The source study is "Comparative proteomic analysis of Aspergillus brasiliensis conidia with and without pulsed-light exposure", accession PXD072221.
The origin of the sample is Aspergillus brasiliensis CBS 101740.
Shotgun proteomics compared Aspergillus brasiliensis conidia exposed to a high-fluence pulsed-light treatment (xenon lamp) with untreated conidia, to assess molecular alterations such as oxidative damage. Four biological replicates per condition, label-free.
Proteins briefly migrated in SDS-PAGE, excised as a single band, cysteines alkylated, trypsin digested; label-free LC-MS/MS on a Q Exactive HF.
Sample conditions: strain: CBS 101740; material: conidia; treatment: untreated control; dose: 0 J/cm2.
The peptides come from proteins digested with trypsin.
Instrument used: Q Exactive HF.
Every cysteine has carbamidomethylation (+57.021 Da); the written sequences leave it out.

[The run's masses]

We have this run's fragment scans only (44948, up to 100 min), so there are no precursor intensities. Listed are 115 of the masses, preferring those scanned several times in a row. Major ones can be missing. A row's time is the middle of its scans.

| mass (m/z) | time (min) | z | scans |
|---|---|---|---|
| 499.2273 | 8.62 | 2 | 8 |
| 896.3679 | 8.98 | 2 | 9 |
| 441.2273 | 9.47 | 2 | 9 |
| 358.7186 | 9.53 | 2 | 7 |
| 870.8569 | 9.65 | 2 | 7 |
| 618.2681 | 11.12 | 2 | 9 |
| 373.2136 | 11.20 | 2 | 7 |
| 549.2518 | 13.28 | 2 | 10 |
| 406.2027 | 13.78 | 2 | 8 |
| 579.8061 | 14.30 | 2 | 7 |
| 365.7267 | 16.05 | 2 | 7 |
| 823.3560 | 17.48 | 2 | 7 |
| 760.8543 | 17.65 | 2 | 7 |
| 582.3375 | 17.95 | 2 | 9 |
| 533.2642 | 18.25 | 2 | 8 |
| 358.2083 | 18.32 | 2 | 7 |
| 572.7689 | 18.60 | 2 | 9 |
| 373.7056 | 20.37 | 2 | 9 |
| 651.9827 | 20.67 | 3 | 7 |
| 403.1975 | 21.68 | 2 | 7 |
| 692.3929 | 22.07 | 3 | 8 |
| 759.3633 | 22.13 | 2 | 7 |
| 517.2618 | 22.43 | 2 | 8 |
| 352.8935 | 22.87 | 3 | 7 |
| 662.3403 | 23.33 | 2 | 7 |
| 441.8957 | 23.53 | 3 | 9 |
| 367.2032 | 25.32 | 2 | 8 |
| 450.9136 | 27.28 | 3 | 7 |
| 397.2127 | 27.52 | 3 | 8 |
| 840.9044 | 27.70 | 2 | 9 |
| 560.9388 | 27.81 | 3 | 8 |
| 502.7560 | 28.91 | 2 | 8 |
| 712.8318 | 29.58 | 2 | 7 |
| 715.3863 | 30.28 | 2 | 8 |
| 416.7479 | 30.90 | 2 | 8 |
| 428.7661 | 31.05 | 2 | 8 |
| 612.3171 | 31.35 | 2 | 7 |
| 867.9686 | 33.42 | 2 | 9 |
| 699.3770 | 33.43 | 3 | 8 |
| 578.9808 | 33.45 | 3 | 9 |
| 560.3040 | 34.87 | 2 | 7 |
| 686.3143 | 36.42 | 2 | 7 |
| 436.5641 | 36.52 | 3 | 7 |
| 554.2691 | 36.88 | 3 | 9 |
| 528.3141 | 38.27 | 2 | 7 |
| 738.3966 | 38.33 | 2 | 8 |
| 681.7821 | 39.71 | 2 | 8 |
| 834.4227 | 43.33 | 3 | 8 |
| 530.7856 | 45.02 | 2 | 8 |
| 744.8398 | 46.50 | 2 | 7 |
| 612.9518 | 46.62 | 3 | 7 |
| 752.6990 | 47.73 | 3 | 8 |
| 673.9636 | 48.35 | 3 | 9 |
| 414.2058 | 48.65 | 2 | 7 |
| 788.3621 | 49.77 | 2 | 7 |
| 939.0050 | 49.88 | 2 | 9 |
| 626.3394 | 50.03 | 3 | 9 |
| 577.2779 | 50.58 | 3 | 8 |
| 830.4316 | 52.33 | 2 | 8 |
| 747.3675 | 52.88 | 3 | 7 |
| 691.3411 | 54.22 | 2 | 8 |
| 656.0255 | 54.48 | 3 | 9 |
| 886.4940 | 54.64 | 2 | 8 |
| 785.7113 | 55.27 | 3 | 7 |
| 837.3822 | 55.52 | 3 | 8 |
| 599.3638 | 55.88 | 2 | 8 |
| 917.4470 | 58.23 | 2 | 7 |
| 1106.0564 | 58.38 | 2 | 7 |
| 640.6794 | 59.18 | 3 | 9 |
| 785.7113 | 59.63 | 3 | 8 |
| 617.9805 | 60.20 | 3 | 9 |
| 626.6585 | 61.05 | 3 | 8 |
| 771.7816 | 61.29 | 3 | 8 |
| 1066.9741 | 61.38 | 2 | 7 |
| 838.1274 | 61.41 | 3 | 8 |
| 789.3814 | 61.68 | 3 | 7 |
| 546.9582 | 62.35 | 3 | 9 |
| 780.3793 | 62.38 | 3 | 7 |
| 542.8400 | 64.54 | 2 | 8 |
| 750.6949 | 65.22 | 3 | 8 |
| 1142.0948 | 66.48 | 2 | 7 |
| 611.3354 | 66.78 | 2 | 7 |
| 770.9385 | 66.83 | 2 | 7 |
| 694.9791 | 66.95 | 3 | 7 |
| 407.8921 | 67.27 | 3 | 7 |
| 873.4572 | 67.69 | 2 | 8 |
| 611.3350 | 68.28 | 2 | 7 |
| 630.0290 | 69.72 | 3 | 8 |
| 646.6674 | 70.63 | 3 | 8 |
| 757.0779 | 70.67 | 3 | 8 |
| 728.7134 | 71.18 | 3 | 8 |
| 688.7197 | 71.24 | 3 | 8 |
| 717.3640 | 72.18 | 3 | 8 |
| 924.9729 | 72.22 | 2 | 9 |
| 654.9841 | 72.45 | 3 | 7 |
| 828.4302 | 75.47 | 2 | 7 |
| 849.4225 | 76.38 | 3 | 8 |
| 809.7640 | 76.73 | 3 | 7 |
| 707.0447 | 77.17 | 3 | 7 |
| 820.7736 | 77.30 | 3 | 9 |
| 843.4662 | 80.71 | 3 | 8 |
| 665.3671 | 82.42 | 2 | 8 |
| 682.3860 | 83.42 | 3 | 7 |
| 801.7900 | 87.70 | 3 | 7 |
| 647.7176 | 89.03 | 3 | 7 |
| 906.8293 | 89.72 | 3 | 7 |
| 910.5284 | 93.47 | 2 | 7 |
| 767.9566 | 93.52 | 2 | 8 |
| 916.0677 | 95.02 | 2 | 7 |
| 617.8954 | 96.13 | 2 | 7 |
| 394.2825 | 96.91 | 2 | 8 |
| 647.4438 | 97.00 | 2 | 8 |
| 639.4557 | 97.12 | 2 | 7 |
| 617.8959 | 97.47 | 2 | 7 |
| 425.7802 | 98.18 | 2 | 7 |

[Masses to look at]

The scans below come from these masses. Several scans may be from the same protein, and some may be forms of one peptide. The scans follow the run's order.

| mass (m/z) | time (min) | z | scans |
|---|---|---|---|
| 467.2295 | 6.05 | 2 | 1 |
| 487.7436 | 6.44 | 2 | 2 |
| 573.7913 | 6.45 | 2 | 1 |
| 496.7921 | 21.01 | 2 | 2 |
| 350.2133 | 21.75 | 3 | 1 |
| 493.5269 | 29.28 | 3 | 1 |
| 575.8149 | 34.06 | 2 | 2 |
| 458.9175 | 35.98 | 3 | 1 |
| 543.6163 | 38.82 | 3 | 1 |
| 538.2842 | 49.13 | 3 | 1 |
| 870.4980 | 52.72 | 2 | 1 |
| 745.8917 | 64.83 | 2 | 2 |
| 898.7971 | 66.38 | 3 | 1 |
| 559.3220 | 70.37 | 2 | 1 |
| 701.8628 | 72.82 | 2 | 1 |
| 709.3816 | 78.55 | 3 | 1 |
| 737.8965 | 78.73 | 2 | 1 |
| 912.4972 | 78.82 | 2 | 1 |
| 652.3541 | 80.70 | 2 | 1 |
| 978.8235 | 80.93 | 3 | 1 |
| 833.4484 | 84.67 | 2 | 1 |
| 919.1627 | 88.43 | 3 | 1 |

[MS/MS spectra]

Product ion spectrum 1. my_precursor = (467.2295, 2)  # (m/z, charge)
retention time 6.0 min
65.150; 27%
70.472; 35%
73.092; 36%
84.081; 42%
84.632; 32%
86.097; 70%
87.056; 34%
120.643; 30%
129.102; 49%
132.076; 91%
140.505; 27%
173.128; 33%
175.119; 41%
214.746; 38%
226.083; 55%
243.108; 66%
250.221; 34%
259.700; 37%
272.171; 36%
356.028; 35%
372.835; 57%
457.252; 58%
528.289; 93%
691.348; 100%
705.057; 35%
ID: NQYAANPR - confident, 99%
Peak labels: 87.06 a1, 175.12 y1, 226.08 b2-NH3, 243.11 b2, 272.17 y2, 457.25 y4, 528.29 y5, 691.35 y6

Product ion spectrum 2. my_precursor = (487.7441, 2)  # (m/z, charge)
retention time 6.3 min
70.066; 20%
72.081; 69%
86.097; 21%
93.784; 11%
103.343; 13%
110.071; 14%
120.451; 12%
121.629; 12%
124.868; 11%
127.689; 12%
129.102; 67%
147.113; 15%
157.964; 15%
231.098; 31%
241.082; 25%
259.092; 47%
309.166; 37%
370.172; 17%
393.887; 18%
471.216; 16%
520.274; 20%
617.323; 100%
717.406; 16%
ID: none found

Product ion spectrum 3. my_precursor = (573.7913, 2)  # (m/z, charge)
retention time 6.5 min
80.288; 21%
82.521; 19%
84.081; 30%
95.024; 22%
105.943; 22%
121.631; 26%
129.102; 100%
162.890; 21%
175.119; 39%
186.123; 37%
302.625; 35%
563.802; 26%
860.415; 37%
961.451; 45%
ID: GKTDEQALER - probable, 90%
Peak labels: 84.08 imm K-NH3, 175.12 y1, 186.12 b2, 860.42 y7, 961.45 y8

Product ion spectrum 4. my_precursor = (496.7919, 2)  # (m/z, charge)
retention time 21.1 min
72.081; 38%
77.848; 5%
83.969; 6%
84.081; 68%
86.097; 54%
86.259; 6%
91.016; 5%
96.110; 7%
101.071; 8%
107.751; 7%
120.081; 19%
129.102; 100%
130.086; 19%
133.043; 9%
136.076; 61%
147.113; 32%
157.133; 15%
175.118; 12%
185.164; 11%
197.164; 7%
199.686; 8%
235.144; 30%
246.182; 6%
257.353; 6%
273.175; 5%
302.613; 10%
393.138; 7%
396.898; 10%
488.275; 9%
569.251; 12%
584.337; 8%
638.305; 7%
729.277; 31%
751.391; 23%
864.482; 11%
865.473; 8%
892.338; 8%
ID: unidentified

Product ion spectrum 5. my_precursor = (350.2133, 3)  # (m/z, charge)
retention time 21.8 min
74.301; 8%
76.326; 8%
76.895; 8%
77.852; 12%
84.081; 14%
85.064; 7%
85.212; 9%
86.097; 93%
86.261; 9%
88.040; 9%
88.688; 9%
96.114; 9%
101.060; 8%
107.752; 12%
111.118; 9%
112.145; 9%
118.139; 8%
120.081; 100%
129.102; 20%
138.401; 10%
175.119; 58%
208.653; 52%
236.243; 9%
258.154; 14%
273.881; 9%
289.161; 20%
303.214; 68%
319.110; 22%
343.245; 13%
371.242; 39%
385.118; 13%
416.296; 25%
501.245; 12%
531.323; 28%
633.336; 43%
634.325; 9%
ID: RTIFDIKR - confident, 99%
Peak labels: 84.08 imm K-NH3, 86.10 imm L/I, 88.04 imm D, 120.08 imm F, 175.12 y1, 208.65 y3^2, 258.15 b2, 303.21 y2, 343.25 a3, 371.24 b3, 416.30 y3, 531.32 y4, 633.34 b5

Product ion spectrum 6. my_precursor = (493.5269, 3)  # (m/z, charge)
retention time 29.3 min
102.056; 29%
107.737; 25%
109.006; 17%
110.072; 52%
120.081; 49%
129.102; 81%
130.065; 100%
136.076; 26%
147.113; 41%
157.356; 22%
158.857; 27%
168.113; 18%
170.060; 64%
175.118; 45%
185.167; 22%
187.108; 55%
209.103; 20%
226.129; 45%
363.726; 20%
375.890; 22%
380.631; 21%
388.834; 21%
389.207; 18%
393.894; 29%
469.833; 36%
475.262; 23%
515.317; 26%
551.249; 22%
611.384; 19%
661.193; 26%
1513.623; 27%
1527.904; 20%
ID: none found

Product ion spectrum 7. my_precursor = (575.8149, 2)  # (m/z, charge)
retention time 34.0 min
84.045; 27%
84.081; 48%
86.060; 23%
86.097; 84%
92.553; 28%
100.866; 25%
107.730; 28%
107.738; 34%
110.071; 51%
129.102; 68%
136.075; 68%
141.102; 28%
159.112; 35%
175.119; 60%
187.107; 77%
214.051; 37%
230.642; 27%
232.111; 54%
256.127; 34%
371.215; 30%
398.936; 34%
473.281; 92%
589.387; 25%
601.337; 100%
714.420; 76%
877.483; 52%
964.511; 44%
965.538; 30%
ID: VSSYLQGVAAR - confident, 99%
Peak labels: 84.05 imm Q-NH3, 86.10 imm L/I, 136.08 imm Y, 159.11 a2, 175.12 y1, 187.11 b2, 256.13 b3-H2O, 473.28 y5, 601.34 y6, 714.42 y7, 877.48 y8, 964.51 y9

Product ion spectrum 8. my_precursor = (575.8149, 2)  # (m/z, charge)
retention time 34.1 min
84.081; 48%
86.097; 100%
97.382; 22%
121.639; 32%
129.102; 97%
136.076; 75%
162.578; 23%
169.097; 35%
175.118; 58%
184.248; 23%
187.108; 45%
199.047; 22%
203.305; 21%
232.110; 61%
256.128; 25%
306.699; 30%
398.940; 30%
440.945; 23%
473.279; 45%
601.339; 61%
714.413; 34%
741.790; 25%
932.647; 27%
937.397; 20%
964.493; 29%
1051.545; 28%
The same precursor as scan 7 and at about the same time. Recurring here: scan 7's b2, y1, y5, y6 and y7.
ID: VSSYLQGVAAR - confident, 99%
Peak labels: 86.10 imm L/I, 136.08 imm Y, 169.10 b2-H2O, 175.12 y1, 187.11 b2, 256.13 b3-H2O, 473.28 y5, 601.34 y6, 714.41 y7, 1051.55 y10

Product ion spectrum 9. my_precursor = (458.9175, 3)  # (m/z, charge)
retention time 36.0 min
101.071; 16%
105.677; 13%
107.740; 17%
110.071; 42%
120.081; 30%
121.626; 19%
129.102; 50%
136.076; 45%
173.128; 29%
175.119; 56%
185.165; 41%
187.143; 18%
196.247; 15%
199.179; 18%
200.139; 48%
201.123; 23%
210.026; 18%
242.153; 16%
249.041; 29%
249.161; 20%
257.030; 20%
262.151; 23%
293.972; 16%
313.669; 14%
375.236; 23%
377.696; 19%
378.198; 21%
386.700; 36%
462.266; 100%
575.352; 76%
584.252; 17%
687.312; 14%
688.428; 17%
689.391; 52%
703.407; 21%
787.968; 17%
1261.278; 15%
ID: HKYEEILSSLR - confident, 98%
Peak labels: 110.07 imm H, 136.08 imm Y, 175.12 y1, 375.24 y3, 462.27 y4, 575.35 y5, 687.31 b5, 688.43 y6

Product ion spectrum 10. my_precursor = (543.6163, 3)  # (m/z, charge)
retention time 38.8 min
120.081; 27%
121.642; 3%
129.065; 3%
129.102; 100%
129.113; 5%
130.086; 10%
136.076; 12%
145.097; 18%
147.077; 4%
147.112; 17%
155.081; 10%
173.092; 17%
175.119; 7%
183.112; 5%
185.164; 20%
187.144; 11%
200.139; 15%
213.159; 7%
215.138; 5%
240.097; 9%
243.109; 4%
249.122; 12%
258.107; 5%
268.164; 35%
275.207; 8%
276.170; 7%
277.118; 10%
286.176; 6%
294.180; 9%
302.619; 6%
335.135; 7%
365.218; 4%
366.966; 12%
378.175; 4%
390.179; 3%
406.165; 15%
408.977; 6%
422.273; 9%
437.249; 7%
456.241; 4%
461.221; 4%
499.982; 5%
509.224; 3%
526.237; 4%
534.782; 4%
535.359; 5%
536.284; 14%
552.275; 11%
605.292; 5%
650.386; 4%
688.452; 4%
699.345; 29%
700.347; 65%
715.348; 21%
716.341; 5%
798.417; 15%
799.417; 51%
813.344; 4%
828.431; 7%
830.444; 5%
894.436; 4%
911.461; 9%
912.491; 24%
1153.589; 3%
ID: AKFEELNM(+15.99)DLFKK - confident, 99%
Peak labels: 120.08 imm F, 129.10 y1-H2O, 130.09 y1-NH3, 147.11 y1, 183.11 b2-NH3, 200.14 b2, 275.21 y2, 422.27 y3, 535.36 y4, 605.29 b5, 650.39 y5, 715.35 y11^2, 894.44 y7-NH3, 911.46 y7, 1153.59 y9
Likely also present: ATIVYGNAFK (2+), giving 173.09 b2, 286.18 b3, 294.18 y2, 365.22 y3, 536.28 y5, 699.35 y6, 798.42 y7

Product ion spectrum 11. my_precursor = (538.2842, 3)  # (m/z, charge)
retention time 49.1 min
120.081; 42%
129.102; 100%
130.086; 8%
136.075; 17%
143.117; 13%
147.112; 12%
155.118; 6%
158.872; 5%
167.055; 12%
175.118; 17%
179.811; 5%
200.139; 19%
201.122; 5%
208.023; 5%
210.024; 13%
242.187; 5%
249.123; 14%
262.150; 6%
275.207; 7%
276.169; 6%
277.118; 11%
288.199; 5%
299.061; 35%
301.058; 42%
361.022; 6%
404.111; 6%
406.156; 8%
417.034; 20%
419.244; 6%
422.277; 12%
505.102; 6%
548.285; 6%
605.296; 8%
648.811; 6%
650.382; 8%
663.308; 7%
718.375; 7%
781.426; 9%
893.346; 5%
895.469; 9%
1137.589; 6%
Relative to scan 10, the neutral mass is about 16.00 Da lighter. Recurring here: that scan's b2, b5, y1, y2, y3 and y5. Moved by the same mass: that scan's y7 to 895.47, y9 to 1137.59.
ID: AKFEELNMDLFKK - confident, 99%
Peak labels: 120.08 imm F, 129.10 y1-H2O, 130.09 y1-NH3, 147.11 y1, 200.14 b2, 275.21 y2, 406.16 FEE internal, 422.28 y3, 605.30 b5, 650.38 y5, 718.38 b6, 781.43 y6, 895.47 y7, 1137.59 y9

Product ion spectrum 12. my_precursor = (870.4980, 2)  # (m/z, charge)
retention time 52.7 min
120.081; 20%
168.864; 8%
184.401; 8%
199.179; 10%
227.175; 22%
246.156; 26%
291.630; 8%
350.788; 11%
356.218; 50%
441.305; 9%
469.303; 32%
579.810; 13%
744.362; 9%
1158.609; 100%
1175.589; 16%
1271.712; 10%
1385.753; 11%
ID: ILEIIPGKVSTEVDAR - probable, 90%
Peak labels: 199.18 a2, 227.18 b2, 246.16 y2, 356.22 b3, 441.31 a4, 469.30 b4, 579.81 y11^2, 1158.61 y11

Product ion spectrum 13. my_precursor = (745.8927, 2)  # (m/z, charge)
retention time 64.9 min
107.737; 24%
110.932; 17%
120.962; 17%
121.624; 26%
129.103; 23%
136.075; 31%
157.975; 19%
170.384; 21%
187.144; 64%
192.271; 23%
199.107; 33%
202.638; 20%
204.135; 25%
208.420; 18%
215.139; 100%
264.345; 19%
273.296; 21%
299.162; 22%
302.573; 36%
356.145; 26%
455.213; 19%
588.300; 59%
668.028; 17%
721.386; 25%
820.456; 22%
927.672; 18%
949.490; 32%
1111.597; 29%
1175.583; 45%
ID: TLTPEEVSAM(+15.99)VLGK - probable, 90%
Peak labels: 129.10 y1-H2O, 187.14 a2, 199.11 TP internal, 204.14 y2, 215.14 b2, 356.15 PEE internal, 455.21 PEEV internal, 588.30 y11^2, 721.39 y7, 820.46 y8, 949.49 y9, 1111.60 y11-CH4SO, 1175.58 y11

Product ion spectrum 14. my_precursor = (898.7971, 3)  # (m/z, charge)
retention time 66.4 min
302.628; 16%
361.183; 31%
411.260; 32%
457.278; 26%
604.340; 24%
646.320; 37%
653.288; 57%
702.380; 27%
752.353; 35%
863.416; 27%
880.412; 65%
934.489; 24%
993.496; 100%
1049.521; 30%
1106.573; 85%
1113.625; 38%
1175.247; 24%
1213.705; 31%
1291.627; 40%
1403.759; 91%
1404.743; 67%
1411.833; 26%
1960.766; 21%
ID: KSQIFSTAADNQPTVLIQVYEGER - probable, 90%
Peak labels: 361.18 y3, 411.26 PTVL internal, 457.28 b4, 604.34 b5, 646.32 b12^2, 653.29 y5, 702.38 y12^2, 752.35 y6, 880.41 y7, 934.49 b9, 993.50 y8, 1049.52 b10, 1106.57 y9, 1291.63 b12, 1403.76 y12

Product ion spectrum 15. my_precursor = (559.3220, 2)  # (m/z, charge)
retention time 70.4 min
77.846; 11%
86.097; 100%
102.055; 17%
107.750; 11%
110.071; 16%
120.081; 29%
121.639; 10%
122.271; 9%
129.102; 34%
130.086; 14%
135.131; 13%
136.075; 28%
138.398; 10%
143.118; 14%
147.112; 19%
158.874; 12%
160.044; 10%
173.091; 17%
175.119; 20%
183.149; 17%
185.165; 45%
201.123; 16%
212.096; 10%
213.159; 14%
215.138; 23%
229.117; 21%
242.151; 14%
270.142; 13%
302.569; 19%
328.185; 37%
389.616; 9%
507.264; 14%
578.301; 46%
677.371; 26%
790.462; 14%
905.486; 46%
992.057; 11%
ID: VLDLVAAFNR - confident, 99%
Peak labels: 86.10 imm L/I, 120.08 imm F, 175.12 y1, 185.17 a2, 201.12 LD-CO internal, 213.16 b2, 229.12 LD internal, 242.15 VAA internal, 328.19 b3, 507.26 y4, 578.30 y5, 677.37 y6, 790.46 y7, 905.49 y8

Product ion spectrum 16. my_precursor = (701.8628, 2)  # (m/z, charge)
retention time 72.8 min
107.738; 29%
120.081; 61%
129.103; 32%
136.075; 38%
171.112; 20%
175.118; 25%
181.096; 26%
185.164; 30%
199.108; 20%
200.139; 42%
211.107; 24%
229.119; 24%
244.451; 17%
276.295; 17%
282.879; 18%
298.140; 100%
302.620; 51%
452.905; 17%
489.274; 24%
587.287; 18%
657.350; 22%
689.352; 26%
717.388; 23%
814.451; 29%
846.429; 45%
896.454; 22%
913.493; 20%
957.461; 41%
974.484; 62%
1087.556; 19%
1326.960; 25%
ID: (+42.01)-SVSIQELDNTVR - confident, 99%
Peak labels: 175.12 y1, 211.11 b2-H2O, 229.12 b2, 298.14 b3-H2O, 489.27 y4, 587.29 y5-NH3, 717.39 y6, 846.43 y7, 957.46 y8-NH3, 974.48 y8, 1087.56 y9

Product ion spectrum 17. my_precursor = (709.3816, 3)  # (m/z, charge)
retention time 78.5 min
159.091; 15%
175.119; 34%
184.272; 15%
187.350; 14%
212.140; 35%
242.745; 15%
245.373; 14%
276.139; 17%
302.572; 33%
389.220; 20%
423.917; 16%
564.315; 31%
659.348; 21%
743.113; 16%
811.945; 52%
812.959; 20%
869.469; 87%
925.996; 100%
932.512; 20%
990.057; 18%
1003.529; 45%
ID: M(+15.99)KLDYVLALRVEDFLER - probable, 90%
Peak labels: 175.12 y1, 212.14 b2-CH4SO, 276.14 b2, 389.22 b3, 564.32 y4, 811.95 y13^2, 869.47 y14^2, 926.00 y15^2, 990.06 y16^2

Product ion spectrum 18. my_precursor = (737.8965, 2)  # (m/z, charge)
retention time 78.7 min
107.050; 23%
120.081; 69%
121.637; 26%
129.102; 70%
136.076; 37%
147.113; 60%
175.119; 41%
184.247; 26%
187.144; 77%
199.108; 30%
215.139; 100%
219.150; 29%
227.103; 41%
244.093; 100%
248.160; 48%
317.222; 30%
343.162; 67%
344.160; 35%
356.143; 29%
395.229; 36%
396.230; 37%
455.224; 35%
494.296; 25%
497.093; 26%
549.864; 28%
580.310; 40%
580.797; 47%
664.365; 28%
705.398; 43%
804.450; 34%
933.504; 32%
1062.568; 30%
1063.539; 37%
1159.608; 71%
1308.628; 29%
Relative to scan 13, the neutral mass is about 15.99 Da lighter. Shared peaks include scan 13's b2. Shifted by that mass, divided by the ion's charge: scan 13's y7 to 705.40, y8 to 804.45, y9 to 933.50, y11 to 1159.61, y11^2 to 580.31.
ID: TLTPEEVSAMVLGK - confident, 99%
Peak labels: 129.10 y1-H2O, 147.11 y1, 187.14 a2, 215.14 b2, 317.22 y3, 356.14 PEE internal, 395.23 b4-H2O, 580.31 y11^2, 705.40 y7, 804.45 y8, 933.50 y9, 1062.57 y10, 1159.61 y11

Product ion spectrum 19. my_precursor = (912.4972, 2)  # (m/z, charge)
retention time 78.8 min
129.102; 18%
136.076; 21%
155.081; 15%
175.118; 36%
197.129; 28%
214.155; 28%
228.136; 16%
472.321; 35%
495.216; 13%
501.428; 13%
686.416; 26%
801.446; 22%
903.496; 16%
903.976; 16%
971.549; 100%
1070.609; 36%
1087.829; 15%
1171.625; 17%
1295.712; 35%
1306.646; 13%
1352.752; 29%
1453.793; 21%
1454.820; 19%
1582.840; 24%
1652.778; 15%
ID: QIETGPQVGIDVDAILR - confident, 99%
Peak labels: 155.08 GP internal, 175.12 y1, 214.16 a2, 472.32 y4, 686.42 y6, 801.45 y7, 903.50 parent-H2O^2, 903.98 parent-NH3^2, 971.55 y9, 1070.61 y10, 1295.71 y12, 1352.75 y13, 1453.79 y14, 1582.84 y15

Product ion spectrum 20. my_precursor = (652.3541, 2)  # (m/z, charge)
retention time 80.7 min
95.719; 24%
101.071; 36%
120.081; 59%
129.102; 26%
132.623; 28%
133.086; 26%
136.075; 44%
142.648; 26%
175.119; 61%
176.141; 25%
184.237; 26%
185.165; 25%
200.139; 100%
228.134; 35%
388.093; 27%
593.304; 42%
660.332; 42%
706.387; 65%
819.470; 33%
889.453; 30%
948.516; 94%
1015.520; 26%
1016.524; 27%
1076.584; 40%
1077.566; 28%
ID: NLQELLEFAAR - confident, 99%
Peak labels: 101.07 imm Q, 120.08 imm F, 175.12 y1, 200.14 a2, 228.13 b2, 593.30 y5, 706.39 y6, 819.47 y7, 948.52 y8, 1076.58 y9

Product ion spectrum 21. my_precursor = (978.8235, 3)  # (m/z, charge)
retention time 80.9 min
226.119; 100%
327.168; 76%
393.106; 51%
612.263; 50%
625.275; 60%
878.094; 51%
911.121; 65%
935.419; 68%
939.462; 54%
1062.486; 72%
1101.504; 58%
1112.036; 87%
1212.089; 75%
ID: IATPQTVVNYANLLEENKYFEDSFK isolated at M+1 - possible, 60% / anything else - possible, 40%
Peak labels: 226.12 PQ internal, 327.17 TPQ internal, 625.28 y5, 935.42 y7, 1062.49 y17^2, 1112.04 y18^2, 1212.09 y20^2

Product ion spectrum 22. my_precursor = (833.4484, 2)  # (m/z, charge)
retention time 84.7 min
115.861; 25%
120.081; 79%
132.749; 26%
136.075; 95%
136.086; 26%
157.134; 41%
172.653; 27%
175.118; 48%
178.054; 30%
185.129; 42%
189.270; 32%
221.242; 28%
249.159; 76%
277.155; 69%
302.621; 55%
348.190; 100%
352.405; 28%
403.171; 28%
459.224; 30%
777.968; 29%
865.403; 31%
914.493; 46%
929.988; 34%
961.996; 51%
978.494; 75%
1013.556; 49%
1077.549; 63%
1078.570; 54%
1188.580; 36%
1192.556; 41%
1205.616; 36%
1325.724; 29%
ID: YLALQVLDDVIM(+15.99)TR - confident, 99%
Peak labels: 136.08 imm Y, 157.13 LA-CO internal, 175.12 y1, 185.13 LA internal, 249.16 a2, 277.16 b2, 348.19 b3, 865.40 y7, 914.49 y8-CH4SO, 978.49 y8, 1013.56 y9-CH4SO, 1077.55 y9, 1188.58 y10-NH3, 1205.62 y10

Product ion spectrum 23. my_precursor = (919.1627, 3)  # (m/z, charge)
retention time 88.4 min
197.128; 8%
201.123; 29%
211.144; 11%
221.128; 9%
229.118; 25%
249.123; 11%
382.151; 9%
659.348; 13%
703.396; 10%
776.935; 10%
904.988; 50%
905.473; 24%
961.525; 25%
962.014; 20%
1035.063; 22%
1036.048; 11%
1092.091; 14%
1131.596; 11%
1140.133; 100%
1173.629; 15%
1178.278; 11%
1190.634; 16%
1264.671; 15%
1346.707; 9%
ID: DIFTPLFLGAQLLVPAREDIQNER - probable, 90%
Peak labels: 197.13 VP internal, 201.12 a2, 211.14 PL internal, 221.13 FT-CO internal, 229.12 b2, 249.12 FT internal, 659.35 y5, 776.94 y13^2, 904.99 y16^2, 961.53 y17^2, 1035.06 y18^2, 1140.13 y20^2

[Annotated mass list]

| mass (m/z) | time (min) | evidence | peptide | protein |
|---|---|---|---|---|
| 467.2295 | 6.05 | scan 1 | NQYAANPR | Endoplasmic reticulum chaperone BIP (A0A1L9V1X6) |
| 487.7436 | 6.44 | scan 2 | not assigned | - |
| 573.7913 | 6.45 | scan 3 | GKTDEQALER | Alpha-aminoadipate reductase (A0A1L9UH52) |
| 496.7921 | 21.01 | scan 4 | not assigned | - |
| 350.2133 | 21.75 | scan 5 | RTIFDIKR | Endoplasmic reticulum chaperone BIP (A0A1L9V1X6) |
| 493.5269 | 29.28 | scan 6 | not assigned | - |
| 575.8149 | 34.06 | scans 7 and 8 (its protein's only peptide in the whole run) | VSSYLQGVAAR | NADH-ubiquinone oxidoreductase 21kDa subunit N-terminal domain-containing protein (A0A1L9UYK6) (rests on one peptide) |
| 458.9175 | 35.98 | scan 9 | HKYEEILSSLR | Importin N-terminal domain-containing protein (A0A1L9URC9) |
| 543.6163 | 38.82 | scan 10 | AKFEELNM(+15.99)DLFKK | Endoplasmic reticulum chaperone BIP (A0A1L9V1X6) |
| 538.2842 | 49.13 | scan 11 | AKFEELNMDLFKK | Endoplasmic reticulum chaperone BIP (A0A1L9V1X6) |
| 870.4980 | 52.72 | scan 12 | ILEIIPGKVSTEVDAR | Transaldolase (A0A1L9ULK4) |
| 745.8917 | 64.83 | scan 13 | TLTPEEVSAM(+15.99)VLGK | Endoplasmic reticulum chaperone BIP (A0A1L9V1X6) |
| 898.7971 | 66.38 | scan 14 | KSQIFSTAADNQPTVLIQVYEGER | Endoplasmic reticulum chaperone BIP (A0A1L9V1X6) |
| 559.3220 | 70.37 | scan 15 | VLDLVAAFNR | Interferon-related developmental regulator N-terminal domain-containing protein (A0A1L9V333) |
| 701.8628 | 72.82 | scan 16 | (+42.01)-SVSIQELDNTVR | Importin N-terminal domain-containing protein (A0A1L9URC9) |
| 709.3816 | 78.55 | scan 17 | M(+15.99)KLDYVLALRVEDFLER | Uncharacterized protein (A0A1L9UUU8) |
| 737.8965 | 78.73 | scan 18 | TLTPEEVSAMVLGK | Endoplasmic reticulum chaperone BIP (A0A1L9V1X6) |
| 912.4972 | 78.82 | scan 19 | QIETGPQVGIDVDAILR | Pre-mRNA-splicing factor SYF1 (A0A1L9U973) |
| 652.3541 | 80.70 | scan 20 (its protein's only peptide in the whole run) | NLQELLEFAAR | Enoyl reductase (ER) domain-containing protein (A0A1L9U9B4) (rests on one peptide) |
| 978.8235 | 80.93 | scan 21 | IATPQTVVNYANLLEENKYFEDSFK isolated at M+1 (uncertain) | Pre-mRNA-splicing factor SYF1 (A0A1L9U973), if the peptide is right |
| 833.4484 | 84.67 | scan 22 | YLALQVLDDVIM(+15.99)TR | Importin N-terminal domain-containing protein (A0A1L9URC9) |
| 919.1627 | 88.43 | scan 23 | DIFTPLFLGAQLLVPAREDIQNER | Alpha-aminoadipate reductase (A0A1L9UH52) |

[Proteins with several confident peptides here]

- Scans 1, 5, 10, 11, 13, 14 and 18: 5 peptides of Endoplasmic reticulum chaperone BIP (ASPBRDRAFT_25437, A0A1L9V1X6). These scans cover residues 102-117, 158-171, 344-356 and 466-489 of its 672 residues.
- Scans 3 and 23: 2 peptides of Alpha-aminoadipate reductase (ASPBRDRAFT_30764, A0A1L9UH52). These scans cover residues 499-522 and 1043-1052 of its 1430 residues.
- Scans 9, 16 and 22: 3 peptides of Importin N-terminal domain-containing protein (ASPBRDRAFT_41931, A0A1L9URC9). These scans cover residues 2-13, 57-70 and 404-414 of its 1072 residues.